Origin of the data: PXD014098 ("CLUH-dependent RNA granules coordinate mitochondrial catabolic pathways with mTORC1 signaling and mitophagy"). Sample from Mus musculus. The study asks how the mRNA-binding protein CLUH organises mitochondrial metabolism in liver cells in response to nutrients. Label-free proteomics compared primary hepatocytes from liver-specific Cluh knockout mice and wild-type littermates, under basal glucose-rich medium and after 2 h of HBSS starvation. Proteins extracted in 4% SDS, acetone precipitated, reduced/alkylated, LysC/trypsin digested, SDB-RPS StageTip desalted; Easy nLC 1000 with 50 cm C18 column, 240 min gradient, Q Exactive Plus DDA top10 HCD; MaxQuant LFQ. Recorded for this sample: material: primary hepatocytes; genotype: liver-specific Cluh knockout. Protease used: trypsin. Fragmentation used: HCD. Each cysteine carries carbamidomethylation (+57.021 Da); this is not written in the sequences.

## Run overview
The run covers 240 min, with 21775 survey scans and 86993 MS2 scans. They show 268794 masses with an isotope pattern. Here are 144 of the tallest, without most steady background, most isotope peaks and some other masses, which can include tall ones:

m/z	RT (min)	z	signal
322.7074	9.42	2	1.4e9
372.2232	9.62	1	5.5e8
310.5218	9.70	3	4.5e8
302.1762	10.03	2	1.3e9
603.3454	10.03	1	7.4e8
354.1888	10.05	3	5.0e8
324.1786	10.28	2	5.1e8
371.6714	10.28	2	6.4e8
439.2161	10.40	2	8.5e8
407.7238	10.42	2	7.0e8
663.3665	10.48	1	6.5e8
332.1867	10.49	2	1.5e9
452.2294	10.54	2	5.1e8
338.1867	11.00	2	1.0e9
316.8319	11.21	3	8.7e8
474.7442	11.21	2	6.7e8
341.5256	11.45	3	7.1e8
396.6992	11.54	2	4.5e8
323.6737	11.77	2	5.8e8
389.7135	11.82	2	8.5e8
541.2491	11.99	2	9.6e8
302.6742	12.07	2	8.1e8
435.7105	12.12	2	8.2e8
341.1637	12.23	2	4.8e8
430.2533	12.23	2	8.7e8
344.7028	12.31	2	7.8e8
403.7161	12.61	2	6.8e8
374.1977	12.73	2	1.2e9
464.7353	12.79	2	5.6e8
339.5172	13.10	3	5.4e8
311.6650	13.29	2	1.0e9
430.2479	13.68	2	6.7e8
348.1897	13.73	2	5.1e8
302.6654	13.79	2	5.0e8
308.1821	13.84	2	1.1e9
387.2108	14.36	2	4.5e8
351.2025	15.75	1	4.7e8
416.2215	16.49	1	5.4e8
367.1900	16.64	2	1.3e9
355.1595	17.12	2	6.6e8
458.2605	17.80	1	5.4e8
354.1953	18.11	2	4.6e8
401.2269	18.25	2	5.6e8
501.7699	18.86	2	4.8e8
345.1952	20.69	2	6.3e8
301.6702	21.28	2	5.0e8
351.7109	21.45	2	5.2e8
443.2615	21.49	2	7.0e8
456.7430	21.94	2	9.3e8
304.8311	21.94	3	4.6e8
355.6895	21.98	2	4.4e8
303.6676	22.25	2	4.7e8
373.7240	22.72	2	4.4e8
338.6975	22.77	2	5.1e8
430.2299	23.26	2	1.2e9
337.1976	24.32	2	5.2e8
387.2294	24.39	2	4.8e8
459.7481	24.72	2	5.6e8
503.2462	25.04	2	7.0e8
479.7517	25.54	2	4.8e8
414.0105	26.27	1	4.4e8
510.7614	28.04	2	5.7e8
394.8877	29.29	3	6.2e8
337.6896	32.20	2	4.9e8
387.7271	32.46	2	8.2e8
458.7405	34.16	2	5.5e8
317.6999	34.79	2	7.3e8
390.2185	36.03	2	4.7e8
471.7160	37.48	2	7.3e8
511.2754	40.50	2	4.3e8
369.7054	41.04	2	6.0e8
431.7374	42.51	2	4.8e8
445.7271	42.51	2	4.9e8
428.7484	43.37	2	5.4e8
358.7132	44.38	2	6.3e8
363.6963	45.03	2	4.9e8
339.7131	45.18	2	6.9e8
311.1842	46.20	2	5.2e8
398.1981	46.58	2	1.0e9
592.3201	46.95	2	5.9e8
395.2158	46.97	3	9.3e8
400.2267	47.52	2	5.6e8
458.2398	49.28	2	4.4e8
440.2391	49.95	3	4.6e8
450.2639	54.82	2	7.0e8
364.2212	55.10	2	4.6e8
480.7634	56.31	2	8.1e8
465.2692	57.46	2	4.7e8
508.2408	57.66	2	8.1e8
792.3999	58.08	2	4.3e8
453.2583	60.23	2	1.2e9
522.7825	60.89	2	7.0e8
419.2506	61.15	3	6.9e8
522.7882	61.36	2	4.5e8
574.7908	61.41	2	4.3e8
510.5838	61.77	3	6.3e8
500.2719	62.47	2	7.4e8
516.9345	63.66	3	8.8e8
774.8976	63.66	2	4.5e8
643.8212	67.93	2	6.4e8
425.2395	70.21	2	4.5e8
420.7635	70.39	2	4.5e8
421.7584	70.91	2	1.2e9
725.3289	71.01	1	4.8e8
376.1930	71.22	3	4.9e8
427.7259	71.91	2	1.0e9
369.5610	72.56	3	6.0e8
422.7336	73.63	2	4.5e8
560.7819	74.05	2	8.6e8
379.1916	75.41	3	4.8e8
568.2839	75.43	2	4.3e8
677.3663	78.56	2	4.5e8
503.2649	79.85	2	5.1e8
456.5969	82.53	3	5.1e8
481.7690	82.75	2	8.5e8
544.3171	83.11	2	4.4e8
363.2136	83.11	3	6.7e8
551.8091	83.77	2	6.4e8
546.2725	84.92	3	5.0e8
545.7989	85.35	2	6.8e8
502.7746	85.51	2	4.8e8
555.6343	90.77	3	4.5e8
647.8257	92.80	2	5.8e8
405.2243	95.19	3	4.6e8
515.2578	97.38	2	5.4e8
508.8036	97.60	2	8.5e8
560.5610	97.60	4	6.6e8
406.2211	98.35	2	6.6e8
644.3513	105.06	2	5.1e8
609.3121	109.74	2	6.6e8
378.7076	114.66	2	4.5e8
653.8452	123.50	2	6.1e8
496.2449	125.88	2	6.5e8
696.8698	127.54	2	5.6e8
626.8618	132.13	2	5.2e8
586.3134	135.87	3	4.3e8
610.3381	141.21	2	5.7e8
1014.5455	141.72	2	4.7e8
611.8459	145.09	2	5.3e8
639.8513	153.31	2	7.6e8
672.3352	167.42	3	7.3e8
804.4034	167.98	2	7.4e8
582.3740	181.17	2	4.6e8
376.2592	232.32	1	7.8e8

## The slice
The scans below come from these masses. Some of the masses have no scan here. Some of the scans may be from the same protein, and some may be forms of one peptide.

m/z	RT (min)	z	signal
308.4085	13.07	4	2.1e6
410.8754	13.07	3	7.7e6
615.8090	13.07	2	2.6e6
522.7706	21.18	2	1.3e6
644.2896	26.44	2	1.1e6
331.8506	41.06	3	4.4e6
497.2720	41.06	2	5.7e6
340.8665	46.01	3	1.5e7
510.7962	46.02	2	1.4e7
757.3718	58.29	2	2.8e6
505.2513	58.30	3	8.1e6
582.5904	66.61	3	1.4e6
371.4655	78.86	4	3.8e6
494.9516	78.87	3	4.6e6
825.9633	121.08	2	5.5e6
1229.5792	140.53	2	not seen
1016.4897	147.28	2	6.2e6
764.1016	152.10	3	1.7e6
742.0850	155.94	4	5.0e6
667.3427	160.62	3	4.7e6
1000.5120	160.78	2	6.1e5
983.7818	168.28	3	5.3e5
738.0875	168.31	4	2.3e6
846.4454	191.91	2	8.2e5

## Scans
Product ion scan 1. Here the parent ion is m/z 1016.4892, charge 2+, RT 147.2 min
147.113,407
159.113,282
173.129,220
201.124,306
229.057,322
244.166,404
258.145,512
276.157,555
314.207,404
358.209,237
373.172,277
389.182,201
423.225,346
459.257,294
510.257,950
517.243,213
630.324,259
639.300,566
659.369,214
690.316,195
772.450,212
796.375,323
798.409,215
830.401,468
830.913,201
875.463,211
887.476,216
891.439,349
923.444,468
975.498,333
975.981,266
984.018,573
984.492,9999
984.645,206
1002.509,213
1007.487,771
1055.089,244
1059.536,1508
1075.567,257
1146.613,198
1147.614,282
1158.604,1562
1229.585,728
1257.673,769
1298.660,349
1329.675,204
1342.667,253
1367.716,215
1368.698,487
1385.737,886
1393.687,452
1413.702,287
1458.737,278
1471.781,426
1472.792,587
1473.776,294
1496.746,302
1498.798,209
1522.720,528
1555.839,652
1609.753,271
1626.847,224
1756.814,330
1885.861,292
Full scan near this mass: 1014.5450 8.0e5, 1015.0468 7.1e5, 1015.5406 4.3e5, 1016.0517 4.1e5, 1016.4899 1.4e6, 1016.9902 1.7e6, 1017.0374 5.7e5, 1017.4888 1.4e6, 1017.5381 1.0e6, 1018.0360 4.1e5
Suggested sequence: unidentified

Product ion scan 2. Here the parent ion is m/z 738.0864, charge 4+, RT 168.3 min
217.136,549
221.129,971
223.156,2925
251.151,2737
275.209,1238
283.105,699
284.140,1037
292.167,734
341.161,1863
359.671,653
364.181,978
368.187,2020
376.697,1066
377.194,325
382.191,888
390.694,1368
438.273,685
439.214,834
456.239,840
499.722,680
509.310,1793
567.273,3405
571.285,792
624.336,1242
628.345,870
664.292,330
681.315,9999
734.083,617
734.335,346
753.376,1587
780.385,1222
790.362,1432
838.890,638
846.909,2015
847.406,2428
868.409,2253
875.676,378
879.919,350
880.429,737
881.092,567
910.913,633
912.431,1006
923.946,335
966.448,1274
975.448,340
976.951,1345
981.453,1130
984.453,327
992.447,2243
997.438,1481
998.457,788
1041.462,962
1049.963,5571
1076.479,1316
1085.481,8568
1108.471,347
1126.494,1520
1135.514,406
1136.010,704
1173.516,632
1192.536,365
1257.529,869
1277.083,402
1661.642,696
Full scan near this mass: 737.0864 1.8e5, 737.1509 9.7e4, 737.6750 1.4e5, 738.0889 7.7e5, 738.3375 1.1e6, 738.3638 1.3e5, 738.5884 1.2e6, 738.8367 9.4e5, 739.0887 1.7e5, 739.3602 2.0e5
Suggested sequence: HIMGQNVADYMRYLMEEDEDAYKK [99%]
Assignments:
217.136,549 = unknown
221.129,971 = unknown
223.156,2925 = a2
251.151,2737 = b2
275.209,1238 = y2
283.105,699 = unknown
284.140,1037 = b5²⁺
292.167,734 = YK internal
341.161,1863 = b6²⁺
359.671,653 = unknown
364.181,978 = b3-H2O
368.187,2020 = y6-H2O²⁺
376.697,1066 = unknown
377.194,325 = y6²⁺
382.191,888 = b3
390.694,1368 = b7²⁺
438.273,685 = y3
439.214,834 = b4
456.239,840 = unknown
499.722,680 = unknown
509.310,1793 = y4
567.273,3405 = b5
571.285,792 = unknown
624.336,1242 = y5
628.345,870 = unknown
664.292,330 = b6-NH3
681.315,9999 = b6
734.083,617 = unknown
734.335,346 = unknown
753.376,1587 = y6
780.385,1222 = b7
790.362,1432 = b13²⁺
838.890,638 = unknown
846.909,2015 = b14²⁺
847.406,2428 = b14²⁺ isotope
868.409,2253 = y7
875.676,378 = unknown
879.919,350 = unknown
880.429,737 = unknown
881.092,567 = unknown
910.913,633 = y14²⁺
912.431,1006 = b15²⁺
923.946,335 = unknown
966.448,1274 = b9
975.448,340 = unknown
976.951,1345 = b16²⁺
981.453,1130 = unknown
984.453,327 = unknown
992.447,2243 = y15²⁺
997.438,1481 = unknown
998.457,788 = unknown
1041.462,962 = b17²⁺
1049.963,5571 = y16²⁺
1076.479,1316 = y17-H2O²⁺
1085.481,8568 = y17²⁺
1108.471,347 = unknown
1126.494,1520 = y9
1135.514,406 = unknown
1136.010,704 = unknown
1173.516,632 = unknown
1192.536,365 = unknown
1257.529,869 = y10
1277.083,402 = unknown
1661.642,696 = unknown

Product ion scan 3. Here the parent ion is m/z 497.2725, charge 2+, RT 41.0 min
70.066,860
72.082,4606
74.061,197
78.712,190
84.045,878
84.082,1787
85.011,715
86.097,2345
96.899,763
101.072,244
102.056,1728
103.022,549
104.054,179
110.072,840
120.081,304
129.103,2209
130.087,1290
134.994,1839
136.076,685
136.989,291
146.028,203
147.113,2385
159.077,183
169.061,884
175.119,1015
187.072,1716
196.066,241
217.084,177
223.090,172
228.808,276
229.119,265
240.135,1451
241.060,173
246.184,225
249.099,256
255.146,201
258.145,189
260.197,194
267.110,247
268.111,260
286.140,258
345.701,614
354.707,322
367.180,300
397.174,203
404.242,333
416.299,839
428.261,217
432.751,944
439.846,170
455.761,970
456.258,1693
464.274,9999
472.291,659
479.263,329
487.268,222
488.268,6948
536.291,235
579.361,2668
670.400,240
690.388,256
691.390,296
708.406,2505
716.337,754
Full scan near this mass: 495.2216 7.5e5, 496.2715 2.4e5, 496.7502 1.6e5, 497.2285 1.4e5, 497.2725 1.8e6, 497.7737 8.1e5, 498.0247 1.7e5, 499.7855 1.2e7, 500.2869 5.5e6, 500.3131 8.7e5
Suggested sequence: EGVEYRIK [99%]
Assignments:
70.066,860 = unknown
72.082,4606 = immonium V
74.061,197 = unknown
78.712,190 = unknown
84.045,878 = immonium E-H2O
84.082,1787 = immonium K-NH3
85.011,715 = unknown
86.097,2345 = immonium L/I
96.899,763 = unknown
101.072,244 = unknown
102.056,1728 = a1
103.022,549 = unknown
104.054,179 = unknown
110.072,840 = unknown
120.081,304 = unknown
129.103,2209 = y1-H2O
130.087,1290 = y1-NH3
134.994,1839 = unknown
136.076,685 = immonium Y
136.989,291 = unknown
146.028,203 = unknown
147.113,2385 = y1
159.077,183 = a2
169.061,884 = b2-H2O
175.119,1015 = unknown
187.072,1716 = b2
196.066,241 = unknown
217.084,177 = unknown
223.090,172 = unknown
228.808,276 = unknown
229.119,265 = VE internal
240.135,1451 = unknown
241.060,173 = unknown
246.184,225 = unknown
249.099,256 = unknown
255.146,201 = unknown
258.145,189 = a3
260.197,194 = y2
267.110,247 = unknown
268.111,260 = unknown
286.140,258 = b3
345.701,614 = y5-H2O²⁺
354.707,322 = y5²⁺
367.180,300 = unknown
397.174,203 = b4-H2O
404.242,333 = y6²⁺
416.299,839 = y3
428.261,217 = unknown
432.751,944 = y7²⁺
439.846,170 = unknown
455.761,970 = unknown
456.258,1693 = unknown
464.274,9999 = unknown
472.291,659 = unknown
479.263,329 = unknown
487.268,222 = unknown
488.268,6948 = prec-H2O²⁺
536.291,235 = unknown
579.361,2668 = y4
670.400,240 = unknown
690.388,256 = y5-H2O
691.390,296 = unknown
708.406,2505 = y5
716.337,754 = b6-H2O

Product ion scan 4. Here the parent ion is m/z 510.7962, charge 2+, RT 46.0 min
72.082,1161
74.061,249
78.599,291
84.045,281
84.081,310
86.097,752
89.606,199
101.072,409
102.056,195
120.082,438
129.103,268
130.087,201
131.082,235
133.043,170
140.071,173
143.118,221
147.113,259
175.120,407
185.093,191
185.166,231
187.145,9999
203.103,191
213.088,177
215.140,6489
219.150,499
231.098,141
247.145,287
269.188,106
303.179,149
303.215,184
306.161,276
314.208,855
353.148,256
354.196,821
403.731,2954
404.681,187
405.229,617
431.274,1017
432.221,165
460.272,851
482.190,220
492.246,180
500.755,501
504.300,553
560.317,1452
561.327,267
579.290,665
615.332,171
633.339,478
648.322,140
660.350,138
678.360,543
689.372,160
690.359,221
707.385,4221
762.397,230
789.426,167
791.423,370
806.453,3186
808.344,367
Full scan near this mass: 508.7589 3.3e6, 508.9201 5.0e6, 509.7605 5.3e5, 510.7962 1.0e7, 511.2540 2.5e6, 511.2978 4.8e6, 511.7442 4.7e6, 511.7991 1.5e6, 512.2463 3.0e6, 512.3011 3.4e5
Suggested sequence: TLVFEQRK [99%]
Assignments:
72.082,1161 = immonium V
74.061,249 = a1
78.599,291 = unknown
84.045,281 = immonium E-H2O
84.081,310 = immonium K-NH3
86.097,752 = immonium L/I
89.606,199 = unknown
101.072,409 = immonium Q
102.056,195 = immonium E
120.082,438 = immonium F
129.103,268 = y1-H2O
130.087,201 = y1-NH3
131.082,235 = unknown
133.043,170 = unknown
140.071,173 = unknown
143.118,221 = unknown
147.113,259 = y1
175.120,407 = unknown
185.093,191 = unknown
185.166,231 = unknown
187.145,9999 = a2
203.103,191 = unknown
213.088,177 = unknown
215.140,6489 = b2
219.150,499 = VF-CO internal
231.098,141 = unknown
247.145,287 = VF internal
269.188,106 = unknown
303.179,149 = unknown
303.215,184 = y2
306.161,276 = unknown
314.208,855 = b3
353.148,256 = unknown
354.196,821 = y5²⁺
403.731,2954 = y6²⁺
404.681,187 = unknown
405.229,617 = unknown
431.274,1017 = y3
432.221,165 = unknown
460.272,851 = y7²⁺
482.190,220 = unknown
492.246,180 = unknown
500.755,501 = unknown
504.300,553 = unknown
560.317,1452 = y4
561.327,267 = unknown
579.290,665 = unknown
615.332,171 = unknown
633.339,478 = unknown
648.322,140 = unknown
660.350,138 = unknown
678.360,543 = unknown
689.372,160 = y5-H2O
690.359,221 = y5-NH3
707.385,4221 = y5
762.397,230 = unknown
789.426,167 = y6-NH3
791.423,370 = unknown
806.453,3186 = y6
808.344,367 = unknown

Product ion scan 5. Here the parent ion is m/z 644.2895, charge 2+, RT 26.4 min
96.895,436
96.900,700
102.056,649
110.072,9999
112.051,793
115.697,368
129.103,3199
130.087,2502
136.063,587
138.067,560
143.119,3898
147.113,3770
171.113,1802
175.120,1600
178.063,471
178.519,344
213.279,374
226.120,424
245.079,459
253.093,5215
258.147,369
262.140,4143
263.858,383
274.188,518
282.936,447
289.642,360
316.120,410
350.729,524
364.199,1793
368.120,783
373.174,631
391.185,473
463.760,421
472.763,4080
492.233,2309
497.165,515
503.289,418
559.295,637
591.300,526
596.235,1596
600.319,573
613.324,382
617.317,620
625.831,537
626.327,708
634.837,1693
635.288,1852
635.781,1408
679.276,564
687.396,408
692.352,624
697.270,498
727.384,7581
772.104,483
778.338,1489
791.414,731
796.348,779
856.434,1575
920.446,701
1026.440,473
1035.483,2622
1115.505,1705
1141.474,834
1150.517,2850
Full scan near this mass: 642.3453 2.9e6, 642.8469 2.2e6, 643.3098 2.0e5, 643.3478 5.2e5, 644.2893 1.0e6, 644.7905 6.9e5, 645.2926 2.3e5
Suggested sequence: HDDEVTVTEDK [99%]
Assignments:
96.895,436 = unknown
96.900,700 = unknown
102.056,649 = immonium E
110.072,9999 = immonium H
112.051,793 = unknown
115.697,368 = unknown
129.103,3199 = y1-H2O
130.087,2502 = y1-NH3
136.063,587 = unknown
138.067,560 = unknown
143.119,3898 = unknown
147.113,3770 = y1
171.113,1802 = unknown
175.120,1600 = unknown
178.063,471 = unknown
178.519,344 = unknown
213.279,374 = unknown
226.120,424 = unknown
245.079,459 = DE internal
253.093,5215 = b2
258.147,369 = unknown
262.140,4143 = y2
263.858,383 = unknown
274.188,518 = unknown
282.936,447 = unknown
289.642,360 = unknown
316.120,410 = unknown
350.729,524 = unknown
364.199,1793 = unknown
368.120,783 = b3
373.174,631 = y3-H2O
391.185,473 = y3
463.760,421 = unknown
472.763,4080 = unknown
492.233,2309 = y4
497.165,515 = b4
503.289,418 = unknown
559.295,637 = unknown
591.300,526 = y5
596.235,1596 = b5
600.319,573 = unknown
613.324,382 = unknown
617.317,620 = unknown
625.831,537 = unknown
626.327,708 = unknown
634.837,1693 = unknown
635.288,1852 = prec-H2O²⁺
635.781,1408 = prec-NH3²⁺
679.276,564 = b6-H2O
687.396,408 = unknown
692.352,624 = y6
697.270,498 = b6
727.384,7581 = unknown
772.104,483 = unknown
778.338,1489 = b7-H2O
791.414,731 = y7
796.348,779 = b7
856.434,1575 = unknown
920.446,701 = y8
1026.440,473 = b9
1035.483,2622 = y9
1115.505,1705 = unknown
1141.474,834 = b10
1150.517,2850 = y10

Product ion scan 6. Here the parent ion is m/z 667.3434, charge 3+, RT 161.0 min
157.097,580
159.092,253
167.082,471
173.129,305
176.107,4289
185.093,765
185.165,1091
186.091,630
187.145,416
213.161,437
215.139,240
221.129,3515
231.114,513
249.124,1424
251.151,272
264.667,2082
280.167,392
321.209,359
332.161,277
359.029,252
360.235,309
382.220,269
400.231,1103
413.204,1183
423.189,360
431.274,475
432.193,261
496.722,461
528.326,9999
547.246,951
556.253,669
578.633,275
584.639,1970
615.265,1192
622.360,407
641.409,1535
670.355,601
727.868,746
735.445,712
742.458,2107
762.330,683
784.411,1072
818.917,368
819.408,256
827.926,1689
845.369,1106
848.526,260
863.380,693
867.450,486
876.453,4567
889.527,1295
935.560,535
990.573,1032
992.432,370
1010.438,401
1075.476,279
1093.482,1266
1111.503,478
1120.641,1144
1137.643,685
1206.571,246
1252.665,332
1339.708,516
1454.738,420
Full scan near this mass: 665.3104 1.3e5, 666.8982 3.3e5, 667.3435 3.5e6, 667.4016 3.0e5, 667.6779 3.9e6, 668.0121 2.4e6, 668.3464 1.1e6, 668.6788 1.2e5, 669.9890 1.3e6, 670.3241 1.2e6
Suggested sequence: FTPSLDSDFTFTLPAGRK [99%]
Assignments:
157.097,580 = PS-CO internal
159.092,253 = unknown
167.082,471 = PS-H2O internal
173.129,305 = unknown
176.107,4289 = unknown
185.093,765 = PS internal
185.165,1091 = unknown
186.091,630 = unknown
187.145,416 = TL-CO internal
213.161,437 = unknown
215.139,240 = TL internal
221.129,3515 = a2
231.114,513 = b2-H2O
249.124,1424 = b2
251.151,272 = unknown
264.667,2082 = y5²⁺
280.167,392 = unknown
321.209,359 = y6²⁺
332.161,277 = unknown
359.029,252 = unknown
360.235,309 = y3
382.220,269 = PAGR internal
400.231,1103 = unknown
413.204,1183 = PSLD internal
423.189,360 = unknown
431.274,475 = y4
432.193,261 = unknown
496.722,461 = unknown
528.326,9999 = y5
547.246,951 = unknown
556.253,669 = unknown
578.633,275 = unknown
584.639,1970 = y16³⁺
615.265,1192 = PSLDSD internal
622.360,407 = unknown
641.409,1535 = y6
670.355,601 = y12²⁺
727.868,746 = y13²⁺
735.445,712 = unknown
742.458,2107 = y7
762.330,683 = unknown
784.411,1072 = y14²⁺
818.917,368 = y15-H2O²⁺
819.408,256 = y15-NH3²⁺
827.926,1689 = y15²⁺
845.369,1106 = b8-H2O
848.526,260 = unknown
863.380,693 = b8
867.450,486 = y16-H2O²⁺
876.453,4567 = y16²⁺
889.527,1295 = y8
935.560,535 = unknown
990.573,1032 = y9
992.432,370 = b9-H2O
1010.438,401 = unknown
1075.476,279 = unknown
1093.482,1266 = b10-H2O
1111.503,478 = b10
1120.641,1144 = unknown
1137.643,685 = y10
1206.571,246 = unknown
1252.665,332 = y11
1339.708,516 = y12
1454.738,420 = y13

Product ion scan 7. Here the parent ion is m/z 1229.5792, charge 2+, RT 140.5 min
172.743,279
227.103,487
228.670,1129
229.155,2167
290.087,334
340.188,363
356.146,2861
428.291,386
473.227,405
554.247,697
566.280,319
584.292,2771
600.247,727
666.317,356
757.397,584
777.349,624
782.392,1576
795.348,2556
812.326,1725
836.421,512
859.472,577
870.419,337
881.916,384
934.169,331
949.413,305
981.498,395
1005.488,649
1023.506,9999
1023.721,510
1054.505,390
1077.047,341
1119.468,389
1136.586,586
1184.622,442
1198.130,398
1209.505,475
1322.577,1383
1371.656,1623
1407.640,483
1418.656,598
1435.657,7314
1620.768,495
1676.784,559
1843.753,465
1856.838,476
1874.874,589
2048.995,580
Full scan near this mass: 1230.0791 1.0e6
Suggested sequence: M[Oxidation]LSHDPDPNGELLPGSPTPEEPI [90%]
Assignments:
172.743,279 = unknown
227.103,487 = PE internal
228.670,1129 = unknown
229.155,2167 = y2
290.087,334 = unknown
340.188,363 = y3-H2O
356.146,2861 = PEE internal
428.291,386 = unknown
473.227,405 = unknown
554.247,697 = PTPEE internal
566.280,319 = y5-H2O
584.292,2771 = y5
600.247,727 = b5
666.317,356 = unknown
757.397,584 = unknown
777.349,624 = unknown
782.392,1576 = y7
795.348,2556 = unknown
812.326,1725 = b7
836.421,512 = unknown
859.472,577 = unknown
870.419,337 = unknown
881.916,384 = unknown
934.169,331 = unknown
949.413,305 = unknown
981.498,395 = unknown
1005.488,649 = y10-H2O
1023.506,9999 = y10
1023.721,510 = unknown
1054.505,390 = unknown
1077.047,341 = unknown
1119.468,389 = unknown
1136.586,586 = y11
1184.622,442 = unknown
1198.130,398 = unknown
1209.505,475 = b11
1322.577,1383 = b12
1371.656,1623 = b13-CH4SO
1407.640,483 = unknown
1418.656,598 = unknown
1435.657,7314 = b13
1620.768,495 = unknown
1676.784,559 = b16
1843.753,465 = unknown
1856.838,476 = b18-H2O
1874.874,589 = b18
2048.995,580 = unknown

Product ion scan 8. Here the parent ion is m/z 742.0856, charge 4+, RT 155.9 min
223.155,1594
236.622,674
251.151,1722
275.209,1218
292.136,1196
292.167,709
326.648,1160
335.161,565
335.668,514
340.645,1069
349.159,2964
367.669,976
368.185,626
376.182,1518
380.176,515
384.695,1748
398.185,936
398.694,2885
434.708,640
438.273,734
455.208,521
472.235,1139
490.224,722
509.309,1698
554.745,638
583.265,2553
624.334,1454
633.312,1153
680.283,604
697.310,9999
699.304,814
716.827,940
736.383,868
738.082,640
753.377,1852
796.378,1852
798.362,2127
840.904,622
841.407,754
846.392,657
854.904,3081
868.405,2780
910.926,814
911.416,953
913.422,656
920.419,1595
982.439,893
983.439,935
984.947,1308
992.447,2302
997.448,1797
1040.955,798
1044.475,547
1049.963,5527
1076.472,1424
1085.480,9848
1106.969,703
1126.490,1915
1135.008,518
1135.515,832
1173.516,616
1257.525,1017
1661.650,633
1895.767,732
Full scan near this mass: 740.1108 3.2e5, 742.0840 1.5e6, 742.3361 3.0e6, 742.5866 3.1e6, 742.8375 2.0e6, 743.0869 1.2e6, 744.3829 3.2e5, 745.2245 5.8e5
Against scan 2, this peptide measures about 16.00 Da heavier. Recurring here: that scan's y6, y7, y9, y10, y14²⁺, y15²⁺, y16²⁺ and y17²⁺. Moved by the same mass, divided by the ion's charge: scan 2's b3 to 398.185, b4 to 455.208, b5 to 583.265, b5²⁺ to 292.136, b6 to 697.310.
Suggested sequence: HIM[Oxidation]GQNVADYMRYLMEEDEDAYKK [99%]
Assignments:
223.155,1594 = a2
236.622,674 = unknown
251.151,1722 = b2
275.209,1218 = y2
292.136,1196 = b5²⁺
292.167,709 = YK internal
326.648,1160 = unknown
335.161,565 = unknown
335.668,514 = unknown
340.645,1069 = b6-NH3²⁺
349.159,2964 = b6²⁺
367.669,976 = unknown
368.185,626 = y6-H2O²⁺
376.182,1518 = unknown
380.176,515 = b3-H2O
384.695,1748 = unknown
398.185,936 = b3
398.694,2885 = b7²⁺
434.708,640 = y7²⁺
438.273,734 = y3
455.208,521 = b4
472.235,1139 = unknown
490.224,722 = y8-H2O²⁺
509.309,1698 = y4
554.745,638 = y9-H2O²⁺
583.265,2553 = b5
624.334,1454 = y5
633.312,1153 = b6-CH4SO
680.283,604 = b6-NH3
697.310,9999 = b6
699.304,814 = unknown
716.827,940 = b12²⁺
736.383,868 = unknown
738.082,640 = unknown
753.377,1852 = y6
796.378,1852 = b7
798.362,2127 = b13²⁺
840.904,622 = unknown
841.407,754 = unknown
846.392,657 = b14-NH3²⁺
854.904,3081 = b14²⁺
868.405,2780 = y7
910.926,814 = y14²⁺
911.416,953 = b15-H2O²⁺
913.422,656 = unknown
920.419,1595 = b15²⁺
982.439,893 = b9
983.439,935 = y15-H2O²⁺
984.947,1308 = b16²⁺
992.447,2302 = y15²⁺
997.448,1797 = y8
1040.955,798 = b17-NH3²⁺
1044.475,547 = unknown
1049.963,5527 = y16²⁺
1076.472,1424 = y17-H2O²⁺
1085.480,9848 = y17²⁺
1106.969,703 = b18²⁺
1126.490,1915 = y9
1135.008,518 = y18²⁺
1135.515,832 = y18²⁺ isotope
1173.516,616 = unknown
1257.525,1017 = y10
1661.650,633 = unknown
1895.767,732 = unknown

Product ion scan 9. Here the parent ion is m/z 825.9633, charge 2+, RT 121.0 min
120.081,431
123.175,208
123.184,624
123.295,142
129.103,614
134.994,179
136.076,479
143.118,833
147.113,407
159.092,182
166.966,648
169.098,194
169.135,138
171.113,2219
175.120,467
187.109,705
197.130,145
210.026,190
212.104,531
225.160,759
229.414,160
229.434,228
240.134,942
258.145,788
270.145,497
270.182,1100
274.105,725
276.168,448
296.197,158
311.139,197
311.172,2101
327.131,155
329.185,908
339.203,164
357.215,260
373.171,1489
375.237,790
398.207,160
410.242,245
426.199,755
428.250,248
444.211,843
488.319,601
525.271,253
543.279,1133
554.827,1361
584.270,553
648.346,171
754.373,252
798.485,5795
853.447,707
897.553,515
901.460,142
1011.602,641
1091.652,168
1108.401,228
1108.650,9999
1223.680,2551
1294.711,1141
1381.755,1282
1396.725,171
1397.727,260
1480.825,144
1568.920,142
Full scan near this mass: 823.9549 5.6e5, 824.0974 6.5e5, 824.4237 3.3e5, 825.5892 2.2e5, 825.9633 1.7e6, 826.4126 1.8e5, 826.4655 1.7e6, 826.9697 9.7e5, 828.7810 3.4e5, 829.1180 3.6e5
Suggested sequence: VAVSADPNVPNVIVTR [99%]
Assignments:
120.081,431 = unknown
123.175,208 = unknown
123.184,624 = unknown
123.295,142 = unknown
129.103,614 = unknown
134.994,179 = unknown
136.076,479 = unknown
143.118,833 = a2
147.113,407 = unknown
159.092,182 = unknown
166.966,648 = unknown
169.098,194 = VS-H2O internal
169.135,138 = VP-CO internal
171.113,2219 = b2
175.120,467 = y1
187.109,705 = VS internal
197.130,145 = VP internal
210.026,190 = unknown
212.104,531 = PN internal
225.160,759 = unknown
229.414,160 = unknown
229.434,228 = unknown
240.134,942 = AVS-H2O internal
258.145,788 = AVS internal
270.145,497 = unknown
270.182,1100 = b3
274.105,725 = SAD internal
276.168,448 = y2
296.197,158 = unknown
311.139,197 = unknown
311.172,2101 = PNV internal
327.131,155 = DPN internal
329.185,908 = AVSA internal
339.203,164 = b4-H2O
357.215,260 = b4
373.171,1489 = VSAD internal
375.237,790 = y3
398.207,160 = unknown
410.242,245 = b5-H2O
426.199,755 = DPNV internal
428.250,248 = b5
444.211,843 = unknown
488.319,601 = y4
525.271,253 = b6-H2O
543.279,1133 = b6
554.827,1361 = y10²⁺
584.270,553 = unknown
648.346,171 = unknown
754.373,252 = b8
798.485,5795 = y7
853.447,707 = b9
897.553,515 = y8
901.460,142 = unknown
1011.602,641 = y9
1091.652,168 = unknown
1108.401,228 = unknown
1108.650,9999 = y10
1223.680,2551 = y11
1294.711,1141 = y12
1381.755,1282 = y13
1396.725,171 = unknown
1397.727,260 = unknown
1480.825,144 = y14
1568.920,142 = unknown

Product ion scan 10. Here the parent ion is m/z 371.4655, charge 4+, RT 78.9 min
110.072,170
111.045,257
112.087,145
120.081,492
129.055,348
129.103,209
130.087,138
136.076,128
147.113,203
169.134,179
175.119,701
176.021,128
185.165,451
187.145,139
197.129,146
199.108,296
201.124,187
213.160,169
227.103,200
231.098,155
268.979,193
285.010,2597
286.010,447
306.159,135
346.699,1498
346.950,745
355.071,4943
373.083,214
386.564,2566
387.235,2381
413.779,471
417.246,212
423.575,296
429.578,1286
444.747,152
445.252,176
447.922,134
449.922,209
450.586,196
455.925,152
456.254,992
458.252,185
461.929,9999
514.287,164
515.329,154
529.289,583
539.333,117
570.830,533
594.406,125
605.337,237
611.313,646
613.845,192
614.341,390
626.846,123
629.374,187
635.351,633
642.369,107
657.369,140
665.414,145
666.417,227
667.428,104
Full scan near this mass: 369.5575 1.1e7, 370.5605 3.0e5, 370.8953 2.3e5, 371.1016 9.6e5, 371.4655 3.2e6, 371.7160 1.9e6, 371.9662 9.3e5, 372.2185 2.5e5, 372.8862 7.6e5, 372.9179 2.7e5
Suggested sequence: VPEIRDVTRIER [99%]
Assignments:
110.072,170 = unknown
111.045,257 = unknown
112.087,145 = immonium R-NH3
120.081,492 = unknown
129.055,348 = unknown
129.103,209 = unknown
130.087,138 = unknown
136.076,128 = unknown
147.113,203 = unknown
169.134,179 = a2
175.119,701 = y1
176.021,128 = unknown
185.165,451 = unknown
187.145,139 = unknown
197.129,146 = b2
199.108,296 = PE-CO internal
201.124,187 = VT internal
213.160,169 = unknown
227.103,200 = PE internal
231.098,155 = unknown
268.979,193 = unknown
285.010,2597 = unknown
286.010,447 = unknown
306.159,135 = unknown
346.699,1498 = y11⁴⁺
346.950,745 = y11⁴⁺ isotope
355.071,4943 = unknown
373.083,214 = unknown
386.564,2566 = y9³⁺
387.235,2381 = y6²⁺
413.779,471 = unknown
417.246,212 = y3
423.575,296 = unknown
429.578,1286 = y10³⁺
444.747,152 = y7²⁺
445.252,176 = unknown
447.922,134 = unknown
449.922,209 = unknown
450.586,196 = unknown
455.925,152 = unknown
456.254,992 = unknown
458.252,185 = unknown
461.929,9999 = y11³⁺
514.287,164 = y8-NH3²⁺
515.329,154 = unknown
529.289,583 = unknown
539.333,117 = unknown
570.830,533 = y9-NH3²⁺
594.406,125 = unknown
605.337,237 = unknown
611.313,646 = PEIRD internal
613.845,192 = unknown
614.341,390 = unknown
626.846,123 = unknown
629.374,187 = unknown
635.351,633 = y10-NH3²⁺
642.369,107 = unknown
657.369,140 = y5-NH3
665.414,145 = unknown
666.417,227 = unknown
667.428,104 = unknown

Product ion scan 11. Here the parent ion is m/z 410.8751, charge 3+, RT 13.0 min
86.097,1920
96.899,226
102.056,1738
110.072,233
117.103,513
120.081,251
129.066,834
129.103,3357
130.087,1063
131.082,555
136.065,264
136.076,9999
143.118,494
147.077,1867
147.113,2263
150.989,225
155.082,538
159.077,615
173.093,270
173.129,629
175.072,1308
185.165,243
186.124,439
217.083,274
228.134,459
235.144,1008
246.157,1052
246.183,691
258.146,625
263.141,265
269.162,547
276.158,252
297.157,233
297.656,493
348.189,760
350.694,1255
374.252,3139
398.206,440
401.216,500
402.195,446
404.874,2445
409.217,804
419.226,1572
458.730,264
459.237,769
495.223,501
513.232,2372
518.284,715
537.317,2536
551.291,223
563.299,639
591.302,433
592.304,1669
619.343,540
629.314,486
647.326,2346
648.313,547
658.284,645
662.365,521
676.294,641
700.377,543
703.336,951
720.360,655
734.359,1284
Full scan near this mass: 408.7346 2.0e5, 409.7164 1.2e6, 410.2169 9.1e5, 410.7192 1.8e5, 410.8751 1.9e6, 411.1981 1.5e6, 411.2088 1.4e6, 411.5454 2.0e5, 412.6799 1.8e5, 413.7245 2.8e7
Suggested sequence: EGKTDYYARK [99%]
Assignments:
86.097,1920 = unknown
96.899,226 = unknown
102.056,1738 = a1
110.072,233 = unknown
117.103,513 = unknown
120.081,251 = unknown
129.066,834 = unknown
129.103,3357 = y1-H2O
130.087,1063 = y1-NH3
131.082,555 = unknown
136.065,264 = unknown
136.076,9999 = immonium Y
143.118,494 = unknown
147.077,1867 = unknown
147.113,2263 = y1
150.989,225 = unknown
155.082,538 = unknown
159.077,615 = a2
173.093,270 = unknown
173.129,629 = unknown
175.072,1308 = unknown
185.165,243 = unknown
186.124,439 = GK internal
217.083,274 = TD internal
228.134,459 = unknown
235.144,1008 = unknown
246.157,1052 = unknown
246.183,691 = unknown
258.146,625 = unknown
263.141,265 = unknown
269.162,547 = y4²⁺
276.158,252 = unknown
297.157,233 = b3-H2O
297.656,493 = unknown
348.189,760 = unknown
350.694,1255 = y5²⁺
374.252,3139 = y3
398.206,440 = b4-H2O
401.216,500 = unknown
402.195,446 = unknown
404.874,2445 = prec-H2O³⁺
409.217,804 = unknown
419.226,1572 = unknown
458.730,264 = y7²⁺
459.237,769 = unknown
495.223,501 = unknown
513.232,2372 = b5-H2O
518.284,715 = unknown
537.317,2536 = y4
551.291,223 = y9²⁺
563.299,639 = unknown
591.302,433 = unknown
592.304,1669 = unknown
619.343,540 = unknown
629.314,486 = unknown
647.326,2346 = unknown
648.313,547 = unknown
658.284,645 = unknown
662.365,521 = unknown
676.294,641 = b6-H2O
700.377,543 = y5
703.336,951 = unknown
720.360,655 = unknown
734.359,1284 = unknown

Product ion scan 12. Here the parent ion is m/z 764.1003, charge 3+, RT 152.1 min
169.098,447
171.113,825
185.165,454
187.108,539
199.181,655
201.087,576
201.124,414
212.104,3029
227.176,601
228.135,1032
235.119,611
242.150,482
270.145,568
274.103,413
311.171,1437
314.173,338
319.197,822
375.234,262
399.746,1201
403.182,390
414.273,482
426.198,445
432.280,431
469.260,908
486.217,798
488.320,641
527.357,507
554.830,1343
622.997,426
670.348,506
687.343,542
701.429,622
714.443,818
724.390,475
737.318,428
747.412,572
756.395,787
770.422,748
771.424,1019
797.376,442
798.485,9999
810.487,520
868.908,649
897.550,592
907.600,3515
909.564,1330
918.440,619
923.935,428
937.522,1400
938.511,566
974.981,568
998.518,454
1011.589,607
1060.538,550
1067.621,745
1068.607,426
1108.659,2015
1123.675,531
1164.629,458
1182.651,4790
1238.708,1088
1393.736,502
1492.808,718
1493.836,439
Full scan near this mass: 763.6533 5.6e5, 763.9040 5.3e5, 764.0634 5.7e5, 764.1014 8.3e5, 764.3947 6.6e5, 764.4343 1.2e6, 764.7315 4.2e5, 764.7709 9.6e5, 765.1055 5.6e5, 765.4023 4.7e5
Relative to scan 9, this peptide measures about 639.37 Da heavier. The peaks in common include that scan's y3, y4, y7, y8, y9, y10 and y10²⁺. Shifted by that mass: that scan's b2 to 810.487 (b8 here), b3 to 909.564 (b9 here), b5 to 1067.621 (b11 here), b6 to 1182.651 (b12 here), b8 to 1393.736 (b14 here).
Suggested sequence: EALLGRVAVSADPNVPNVIVTR [99%]
Assignments:
169.098,447 = VS-H2O internal
171.113,825 = LG internal
185.165,454 = unknown
187.108,539 = VS internal
199.181,655 = LL-CO internal
201.087,576 = b2
201.124,414 = VT internal
212.104,3029 = PN internal
227.176,601 = LL internal
228.135,1032 = unknown
235.119,611 = unknown
242.150,482 = unknown
270.145,568 = unknown
274.103,413 = SAD internal
311.171,1437 = PNV internal
314.173,338 = b3
319.197,822 = unknown
375.234,262 = y3
399.746,1201 = y7²⁺
403.182,390 = unknown
414.273,482 = unknown
426.198,445 = DPNV internal
432.280,431 = unknown
469.260,908 = unknown
486.217,798 = unknown
488.320,641 = y4
527.357,507 = unknown
554.830,1343 = y10²⁺
622.997,426 = unknown
670.348,506 = unknown
687.343,542 = unknown
701.429,622 = y6
714.443,818 = unknown
724.390,475 = unknown
737.318,428 = unknown
747.412,572 = unknown
756.395,787 = unknown
770.422,748 = unknown
771.424,1019 = unknown
797.376,442 = unknown
798.485,9999 = y7
810.487,520 = b8
868.908,649 = unknown
897.550,592 = y8
907.600,3515 = unknown
909.564,1330 = b9
918.440,619 = unknown
923.935,428 = unknown
937.522,1400 = unknown
938.511,566 = unknown
974.981,568 = unknown
998.518,454 = unknown
1011.589,607 = y9
1060.538,550 = unknown
1067.621,745 = b11
1068.607,426 = unknown
1108.659,2015 = y10
1123.675,531 = unknown
1164.629,458 = b12-H2O
1182.651,4790 = b12
1238.708,1088 = unknown
1393.736,502 = b14
1492.808,718 = b15
1493.836,439 = unknown

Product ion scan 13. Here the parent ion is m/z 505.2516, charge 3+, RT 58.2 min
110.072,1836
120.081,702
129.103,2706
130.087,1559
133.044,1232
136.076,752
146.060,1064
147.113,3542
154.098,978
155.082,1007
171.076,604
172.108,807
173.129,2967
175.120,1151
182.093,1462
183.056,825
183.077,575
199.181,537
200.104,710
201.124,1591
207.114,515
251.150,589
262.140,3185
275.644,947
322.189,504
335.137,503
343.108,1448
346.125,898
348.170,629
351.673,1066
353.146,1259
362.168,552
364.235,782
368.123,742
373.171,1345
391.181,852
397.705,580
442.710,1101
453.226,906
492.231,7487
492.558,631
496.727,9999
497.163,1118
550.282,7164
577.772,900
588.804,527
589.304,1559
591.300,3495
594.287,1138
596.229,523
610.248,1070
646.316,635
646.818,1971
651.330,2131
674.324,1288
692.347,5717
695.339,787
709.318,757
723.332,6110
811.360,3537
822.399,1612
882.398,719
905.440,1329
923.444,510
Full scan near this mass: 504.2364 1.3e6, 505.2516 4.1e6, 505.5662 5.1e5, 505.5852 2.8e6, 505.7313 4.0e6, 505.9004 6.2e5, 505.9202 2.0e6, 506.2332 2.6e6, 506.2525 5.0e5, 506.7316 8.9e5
Relative to scan 5, this peptide measures about 226.17 Da heavier. The peaks in common include scan 5's y1, y2, y3, y4, y5 and y6. Shifted by that mass: that scan's b3 to 594.287 (b5 here), b4 to 723.332 (b6 here), b5 to 822.399 (b7 here), b6 to 923.444 (b8 here).
Suggested sequence: ILHDDEVTVTEDK [99%]
Assignments:
110.072,1836 = immonium H
120.081,702 = unknown
129.103,2706 = y1-H2O
130.087,1559 = y1-NH3
133.044,1232 = unknown
136.076,752 = unknown
146.060,1064 = unknown
147.113,3542 = y1
154.098,978 = unknown
155.082,1007 = unknown
171.076,604 = unknown
172.108,807 = unknown
173.129,2967 = VT-CO internal
175.120,1151 = unknown
182.093,1462 = unknown
183.056,825 = unknown
183.077,575 = unknown
199.181,537 = a2
200.104,710 = unknown
201.124,1591 = VT internal
207.114,515 = unknown
251.150,589 = LH internal
262.140,3185 = y2
275.644,947 = unknown
322.189,504 = unknown
335.137,503 = unknown
343.108,1448 = unknown
346.125,898 = TED internal
348.170,629 = unknown
351.673,1066 = unknown
353.146,1259 = unknown
362.168,552 = b6²⁺
364.235,782 = b3
368.123,742 = HDD internal
373.171,1345 = y3-H2O
391.181,852 = y3
397.705,580 = unknown
442.710,1101 = unknown
453.226,906 = b8-H2O²⁺
492.231,7487 = y4
492.558,631 = unknown
496.727,9999 = unknown
497.163,1118 = HDDE internal
550.282,7164 = unknown
577.772,900 = unknown
588.804,527 = unknown
589.304,1559 = unknown
591.300,3495 = y5
594.287,1138 = b5
596.229,523 = unknown
610.248,1070 = unknown
646.316,635 = unknown
646.818,1971 = unknown
651.330,2131 = unknown
674.324,1288 = unknown
692.347,5717 = y6
695.339,787 = a6
709.318,757 = unknown
723.332,6110 = b6
811.360,3537 = unknown
822.399,1612 = b7
882.398,719 = unknown
905.440,1329 = b8-H2O
923.444,510 = b8

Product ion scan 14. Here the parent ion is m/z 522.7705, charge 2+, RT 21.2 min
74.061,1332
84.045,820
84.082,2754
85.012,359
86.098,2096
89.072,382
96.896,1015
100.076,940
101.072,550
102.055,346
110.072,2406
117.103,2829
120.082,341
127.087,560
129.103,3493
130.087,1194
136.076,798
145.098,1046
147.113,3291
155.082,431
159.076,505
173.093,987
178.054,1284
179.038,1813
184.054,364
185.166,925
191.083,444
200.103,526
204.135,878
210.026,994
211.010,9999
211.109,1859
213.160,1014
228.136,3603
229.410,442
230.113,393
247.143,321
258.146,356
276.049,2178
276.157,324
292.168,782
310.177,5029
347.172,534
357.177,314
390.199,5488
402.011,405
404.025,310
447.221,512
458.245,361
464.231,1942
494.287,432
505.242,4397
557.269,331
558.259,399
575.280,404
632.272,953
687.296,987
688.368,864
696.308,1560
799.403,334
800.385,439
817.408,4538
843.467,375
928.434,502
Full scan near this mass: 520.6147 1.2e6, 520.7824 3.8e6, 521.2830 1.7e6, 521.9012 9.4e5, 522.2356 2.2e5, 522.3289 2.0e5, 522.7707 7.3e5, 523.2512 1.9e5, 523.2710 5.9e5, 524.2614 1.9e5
Suggested sequence: VQELQNEGK [99%]
Assignments:
74.061,1332 = unknown
84.045,820 = immonium E-H2O
84.082,2754 = immonium K-NH3
85.012,359 = unknown
86.098,2096 = immonium L/I
89.072,382 = unknown
96.896,1015 = unknown
100.076,940 = unknown
101.072,550 = immonium Q
102.055,346 = immonium E
110.072,2406 = unknown
117.103,2829 = unknown
120.082,341 = unknown
127.087,560 = unknown
129.103,3493 = y1-H2O
130.087,1194 = y1-NH3
136.076,798 = unknown
145.098,1046 = unknown
147.113,3291 = y1
155.082,431 = unknown
159.076,505 = unknown
173.093,987 = unknown
178.054,1284 = unknown
179.038,1813 = unknown
184.054,364 = unknown
185.166,925 = unknown
191.083,444 = unknown
200.103,526 = unknown
204.135,878 = y2
210.026,994 = unknown
211.010,9999 = unknown
211.109,1859 = b2-NH3
213.160,1014 = unknown
228.136,3603 = b2
229.410,442 = unknown
230.113,393 = unknown
247.143,321 = unknown
258.146,356 = unknown
276.049,2178 = unknown
276.157,324 = unknown
292.168,782 = unknown
310.177,5029 = unknown
347.172,534 = unknown
357.177,314 = b3
390.199,5488 = unknown
402.011,405 = unknown
404.025,310 = unknown
447.221,512 = y4
458.245,361 = unknown
464.231,1942 = y8-H2O²⁺
494.287,432 = unknown
505.242,4397 = unknown
557.269,331 = y5-H2O
558.259,399 = y5-NH3
575.280,404 = y5
632.272,953 = unknown
687.296,987 = unknown
688.368,864 = y6
696.308,1560 = unknown
799.403,334 = y7-H2O
800.385,439 = y7-NH3
817.408,4538 = y7
843.467,375 = unknown
928.434,502 = y8-NH3

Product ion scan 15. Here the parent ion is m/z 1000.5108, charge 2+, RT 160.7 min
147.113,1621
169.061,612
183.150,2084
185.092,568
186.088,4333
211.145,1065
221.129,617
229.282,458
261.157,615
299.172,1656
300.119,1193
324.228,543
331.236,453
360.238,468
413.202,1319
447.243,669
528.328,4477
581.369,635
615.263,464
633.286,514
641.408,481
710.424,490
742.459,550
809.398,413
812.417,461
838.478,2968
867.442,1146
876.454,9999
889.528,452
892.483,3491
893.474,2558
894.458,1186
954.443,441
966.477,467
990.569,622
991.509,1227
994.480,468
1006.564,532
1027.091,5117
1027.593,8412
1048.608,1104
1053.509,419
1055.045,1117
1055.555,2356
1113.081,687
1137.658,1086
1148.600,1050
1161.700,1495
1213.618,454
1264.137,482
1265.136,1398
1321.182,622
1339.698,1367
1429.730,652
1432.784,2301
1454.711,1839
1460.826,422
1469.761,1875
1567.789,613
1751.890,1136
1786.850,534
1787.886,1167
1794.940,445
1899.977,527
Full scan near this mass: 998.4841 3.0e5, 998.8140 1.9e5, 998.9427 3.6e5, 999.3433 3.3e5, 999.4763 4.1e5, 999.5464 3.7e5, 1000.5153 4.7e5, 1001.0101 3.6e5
The same neutral mass as scan 6, at another charge and at about the same time. Shared peaks include that scan's y6, y7, y8, y9, y10, y12, y13 and y16²⁺.
Suggested sequence: FTPSLDSDFTFTLPAGRK [99%]
Assignments:
147.113,1621 = y1
169.061,612 = unknown
183.150,2084 = unknown
185.092,568 = unknown
186.088,4333 = unknown
211.145,1065 = unknown
221.129,617 = a2
229.282,458 = unknown
261.157,615 = unknown
299.172,1656 = unknown
300.119,1193 = unknown
324.228,543 = unknown
331.236,453 = unknown
360.238,468 = y3
413.202,1319 = PSLD internal
447.243,669 = unknown
528.328,4477 = y5
581.369,635 = unknown
615.263,464 = PSLDSD internal
633.286,514 = unknown
641.408,481 = y6
710.424,490 = unknown
742.459,550 = y7
809.398,413 = unknown
812.417,461 = unknown
838.478,2968 = unknown
867.442,1146 = y16-H2O²⁺
876.454,9999 = y16²⁺
889.528,452 = y8
892.483,3491 = unknown
893.474,2558 = unknown
894.458,1186 = unknown
954.443,441 = unknown
966.477,467 = unknown
990.569,622 = y9
991.509,1227 = prec-H2O²⁺
994.480,468 = unknown
1006.564,532 = unknown
1027.091,5117 = unknown
1027.593,8412 = unknown
1048.608,1104 = unknown
1053.509,419 = unknown
1055.045,1117 = unknown
1055.555,2356 = unknown
1113.081,687 = unknown
1137.658,1086 = y10
1148.600,1050 = unknown
1161.700,1495 = unknown
1213.618,454 = unknown
1264.137,482 = unknown
1265.136,1398 = unknown
1321.182,622 = unknown
1339.698,1367 = y12
1429.730,652 = unknown
1432.784,2301 = unknown
1454.711,1839 = y13
1460.826,422 = unknown
1469.761,1875 = unknown
1567.789,613 = y14
1751.890,1136 = y16
1786.850,534 = unknown
1787.886,1167 = unknown
1794.940,445 = unknown
1899.977,527 = unknown

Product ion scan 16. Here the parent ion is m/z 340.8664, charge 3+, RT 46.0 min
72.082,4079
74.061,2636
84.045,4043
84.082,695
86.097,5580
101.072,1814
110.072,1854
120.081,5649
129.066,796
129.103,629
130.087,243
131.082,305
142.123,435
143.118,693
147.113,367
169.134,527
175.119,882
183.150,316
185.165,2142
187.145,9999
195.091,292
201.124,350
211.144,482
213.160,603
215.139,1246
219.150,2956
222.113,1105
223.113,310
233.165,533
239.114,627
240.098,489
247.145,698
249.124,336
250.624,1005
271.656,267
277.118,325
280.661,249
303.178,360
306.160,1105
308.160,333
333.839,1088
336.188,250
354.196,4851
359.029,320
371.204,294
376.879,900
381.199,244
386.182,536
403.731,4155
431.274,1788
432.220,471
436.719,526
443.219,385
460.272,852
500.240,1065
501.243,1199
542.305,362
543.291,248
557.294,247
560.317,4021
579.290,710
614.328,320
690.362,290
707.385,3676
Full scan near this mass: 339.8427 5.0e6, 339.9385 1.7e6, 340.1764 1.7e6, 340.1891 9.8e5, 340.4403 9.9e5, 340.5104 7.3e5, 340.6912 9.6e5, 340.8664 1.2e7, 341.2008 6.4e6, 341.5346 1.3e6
The same neutral mass as scan 4, in a different charge state and at about the same time. Shared peaks include scan 4's b2, y1, y3, y4, y5, y5²⁺, y6²⁺ and y7²⁺.
Suggested sequence: TLVFEQRK [99%]
Assignments:
72.082,4079 = immonium V
74.061,2636 = y1²⁺
84.045,4043 = immonium E-H2O
84.082,695 = immonium K-NH3
86.097,5580 = immonium L/I
101.072,1814 = immonium Q
110.072,1854 = unknown
120.081,5649 = immonium F
129.066,796 = unknown
129.103,629 = y1-H2O
130.087,243 = y1-NH3
131.082,305 = unknown
142.123,435 = unknown
143.118,693 = unknown
147.113,367 = y1
169.134,527 = unknown
175.119,882 = unknown
183.150,316 = unknown
185.165,2142 = LV-CO internal
187.145,9999 = a2
195.091,292 = unknown
201.124,350 = unknown
211.144,482 = unknown
213.160,603 = LV internal
215.139,1246 = b2
219.150,2956 = VF-CO internal
222.113,1105 = unknown
223.113,310 = unknown
233.165,533 = unknown
239.114,627 = unknown
240.098,489 = unknown
247.145,698 = VF internal
249.124,336 = FE-CO internal
250.624,1005 = unknown
271.656,267 = y4-H2O²⁺
277.118,325 = FE internal
280.661,249 = y4²⁺
303.178,360 = unknown
306.160,1105 = unknown
308.160,333 = unknown
333.839,1088 = unknown
336.188,250 = unknown
354.196,4851 = y5²⁺
359.029,320 = unknown
371.204,294 = unknown
376.879,900 = unknown
381.199,244 = unknown
386.182,536 = unknown
403.731,4155 = y6²⁺
431.274,1788 = y3
432.220,471 = unknown
436.719,526 = unknown
443.219,385 = unknown
460.272,852 = y7²⁺
500.240,1065 = unknown
501.243,1199 = unknown
542.305,362 = y4-H2O
543.291,248 = y4-NH3
557.294,247 = unknown
560.317,4021 = y4
579.290,710 = unknown
614.328,320 = unknown
690.362,290 = y5-NH3
707.385,3676 = y5

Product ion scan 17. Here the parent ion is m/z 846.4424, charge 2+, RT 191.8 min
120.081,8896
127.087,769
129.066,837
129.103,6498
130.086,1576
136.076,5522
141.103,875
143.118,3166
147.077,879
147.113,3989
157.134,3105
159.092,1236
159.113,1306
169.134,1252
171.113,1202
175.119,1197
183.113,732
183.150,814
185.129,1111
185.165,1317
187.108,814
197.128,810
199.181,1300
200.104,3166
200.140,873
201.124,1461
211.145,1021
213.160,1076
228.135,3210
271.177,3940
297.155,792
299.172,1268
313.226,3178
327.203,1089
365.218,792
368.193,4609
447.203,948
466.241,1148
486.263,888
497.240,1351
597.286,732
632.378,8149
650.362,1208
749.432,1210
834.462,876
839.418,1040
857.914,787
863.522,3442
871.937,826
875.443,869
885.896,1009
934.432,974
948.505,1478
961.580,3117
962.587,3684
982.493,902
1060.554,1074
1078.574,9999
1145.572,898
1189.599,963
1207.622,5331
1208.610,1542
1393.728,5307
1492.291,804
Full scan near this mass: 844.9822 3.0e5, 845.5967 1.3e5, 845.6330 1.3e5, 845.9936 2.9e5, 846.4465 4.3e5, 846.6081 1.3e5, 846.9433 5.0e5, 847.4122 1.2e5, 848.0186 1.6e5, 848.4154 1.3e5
Suggested sequence: AAGVSVEPFW[Oxidation]PGLFAK [75%]
Assignments:
120.081,8896 = immonium F
127.087,769 = unknown
129.066,837 = AG internal
129.103,6498 = y1-H2O
130.086,1576 = y1-NH3
136.076,5522 = unknown
141.103,875 = unknown
143.118,3166 = GL-CO internal
147.077,879 = unknown
147.113,3989 = y1
157.134,3105 = unknown
159.092,1236 = immonium W
159.113,1306 = VS-CO internal
169.134,1252 = unknown
171.113,1202 = GL internal
175.119,1197 = unknown
183.113,732 = unknown
183.150,814 = unknown
185.129,1111 = unknown
185.165,1317 = unknown
187.108,814 = VS internal
197.128,810 = unknown
199.181,1300 = unknown
200.104,3166 = b3
200.140,873 = y2-H2O
201.124,1461 = y2-NH3
211.145,1021 = unknown
213.160,1076 = unknown
228.135,3210 = AGV internal
271.177,3940 = a4
297.155,792 = unknown
299.172,1268 = b4
313.226,3178 = unknown
327.203,1089 = unknown
365.218,792 = y3
368.193,4609 = b5-H2O
447.203,948 = PFW[Oxidation] internal
466.241,1148 = unknown
486.263,888 = unknown
497.240,1351 = unknown
597.286,732 = unknown
632.378,8149 = y6
650.362,1208 = unknown
749.432,1210 = unknown
834.462,876 = y7
839.418,1040 = unknown
857.914,787 = unknown
863.522,3442 = unknown
871.937,826 = unknown
875.443,869 = unknown
885.896,1009 = unknown
934.432,974 = unknown
948.505,1478 = unknown
961.580,3117 = unknown
962.587,3684 = unknown
982.493,902 = unknown
1060.554,1074 = unknown
1078.574,9999 = y9
1145.572,898 = unknown
1189.599,963 = y10-H2O
1207.622,5331 = y10
1208.610,1542 = unknown
1393.728,5307 = y12
1492.291,804 = unknown

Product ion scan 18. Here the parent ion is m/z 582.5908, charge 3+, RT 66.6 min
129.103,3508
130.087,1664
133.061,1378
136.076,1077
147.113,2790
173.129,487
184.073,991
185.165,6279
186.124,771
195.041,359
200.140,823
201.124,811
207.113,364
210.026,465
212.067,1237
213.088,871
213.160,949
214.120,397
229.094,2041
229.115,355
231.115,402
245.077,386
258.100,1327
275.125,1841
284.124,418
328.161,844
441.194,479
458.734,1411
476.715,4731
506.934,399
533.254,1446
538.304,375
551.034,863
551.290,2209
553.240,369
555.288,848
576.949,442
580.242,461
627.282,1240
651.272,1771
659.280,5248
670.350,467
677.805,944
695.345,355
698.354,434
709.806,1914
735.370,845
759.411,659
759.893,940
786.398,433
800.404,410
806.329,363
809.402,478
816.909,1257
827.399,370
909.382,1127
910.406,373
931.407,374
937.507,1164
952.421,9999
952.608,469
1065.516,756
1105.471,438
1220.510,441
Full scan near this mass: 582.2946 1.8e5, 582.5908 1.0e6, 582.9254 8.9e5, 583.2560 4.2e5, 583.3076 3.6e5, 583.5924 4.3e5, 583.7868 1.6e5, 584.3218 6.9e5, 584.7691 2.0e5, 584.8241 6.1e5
Suggested sequence: NNVTPDMM[Oxidation]EEMYKK [65%] or NNVTPDM[Oxidation]MEEMYKK [30%]
Positional isomers that this scan does not fully resolve.
Assignments (first sequence):
129.103,3508 = y1-H2O
130.087,1664 = y1-NH3
133.061,1378 = unknown
136.076,1077 = immonium Y
147.113,2790 = y1
173.129,487 = unknown
184.073,991 = unknown
185.165,6279 = unknown
186.124,771 = unknown
195.041,359 = unknown
200.140,823 = unknown
201.124,811 = unknown
207.113,364 = unknown
210.026,465 = unknown
212.067,1237 = b2-NH3
213.088,871 = unknown
213.160,949 = unknown
214.120,397 = unknown
229.094,2041 = b2
229.115,355 = unknown
231.115,402 = unknown
245.077,386 = unknown
258.100,1327 = unknown
275.125,1841 = unknown
284.124,418 = unknown
328.161,844 = b3
441.194,479 = unknown
458.734,1411 = unknown
476.715,4731 = unknown
506.934,399 = unknown
533.254,1446 = unknown
538.304,375 = unknown
551.034,863 = unknown
551.290,2209 = unknown
553.240,369 = y8²⁺
555.288,848 = unknown
576.949,442 = unknown
580.242,461 = unknown
627.282,1240 = y10-CH4SO²⁺
651.272,1771 = unknown
659.280,5248 = y10²⁺
670.350,467 = unknown
677.805,944 = y11-CH4SO²⁺
695.345,355 = unknown
698.354,434 = y5
709.806,1914 = y11²⁺
735.370,845 = unknown
759.411,659 = unknown
759.893,940 = unknown
786.398,433 = unknown
800.404,410 = unknown
806.329,363 = unknown
809.402,478 = unknown
816.909,1257 = unknown
827.399,370 = y6
909.382,1127 = unknown
910.406,373 = unknown
931.407,374 = unknown
937.507,1164 = unknown
952.421,9999 = unknown
952.608,469 = unknown
1065.516,756 = unknown
1105.471,438 = y8
1220.510,441 = y9

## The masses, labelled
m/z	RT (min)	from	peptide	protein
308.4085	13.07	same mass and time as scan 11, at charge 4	EGKTDYYARK	Rpl5
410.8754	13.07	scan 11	EGKTDYYARK	Rpl5
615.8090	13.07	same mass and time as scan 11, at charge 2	EGKTDYYARK	Rpl5
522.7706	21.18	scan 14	VQELQNEGK	Atp7b
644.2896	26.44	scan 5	HDDEVTVTEDK	Rplp1
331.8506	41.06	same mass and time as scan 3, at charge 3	EGVEYRIK	Arhgdia
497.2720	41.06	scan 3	EGVEYRIK	Arhgdia
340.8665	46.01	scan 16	TLVFEQRK	Tmed5
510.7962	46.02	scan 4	TLVFEQRK	Tmed5
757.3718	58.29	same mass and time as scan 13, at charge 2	ILHDDEVTVTEDK	Rplp1
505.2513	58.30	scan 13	ILHDDEVTVTEDK	Rplp1
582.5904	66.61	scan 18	NNVTPDMM[Oxidation]EEMYKK (site uncertain)	Rpl5
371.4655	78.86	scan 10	VPEIRDVTRIER	Ruvbl2
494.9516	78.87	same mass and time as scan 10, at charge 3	VPEIRDVTRIER	Ruvbl2
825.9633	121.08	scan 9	VAVSADPNVPNVIVTR	Arhgdia
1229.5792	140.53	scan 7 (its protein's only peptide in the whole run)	M[Oxidation]LSHDPDPNGELLPGSPTPEEPI	Slc16a2 (rests on one peptide)
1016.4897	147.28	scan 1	no label	-
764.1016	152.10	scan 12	EALLGRVAVSADPNVPNVIVTR	Arhgdia
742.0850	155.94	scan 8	HIM[Oxidation]GQNVADYMRYLMEEDEDAYKK	Rpl5
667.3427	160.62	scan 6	FTPSLDSDFTFTLPAGRK	Tmed5
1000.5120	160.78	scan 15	FTPSLDSDFTFTLPAGRK	Tmed5
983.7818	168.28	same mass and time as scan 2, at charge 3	HIMGQNVADYMRYLMEEDEDAYKK	Rpl5
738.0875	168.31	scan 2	HIMGQNVADYMRYLMEEDEDAYKK	Rpl5
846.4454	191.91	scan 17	AAGVSVEPFW[Oxidation]PGLFAK (uncertain)	Rplp1, if the peptide is right

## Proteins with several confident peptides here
- Scans 2, 8, 11 and 18: 3 peptides of Large ribosomal subunit protein uL18 (Rpl5, P47962). These scans cover residues 25-34, 198-221 and 229-242 of its 297 residues.
- Scans 3, 9 and 12: 3 peptides of Rho GDP-dissociation inhibitor 1 (Arhgdia, Q99PT1). These scans cover residues 53-74 and 106-113 of its 204 residues.
- Scans 4, 6, 15 and 16: 2 peptides of Transmembrane emp24 domain-containing protein 5 (Tmed5, Q9CXE7). These scans cover residues 28-45 and 83-90 of its 229 residues.
- Scans 5 and 13: 2 peptides of Large ribosomal subunit protein P1 (Rplp1, P47955). These scans cover residues 15-27 of its 114 residues. Scan 17 may belong here too.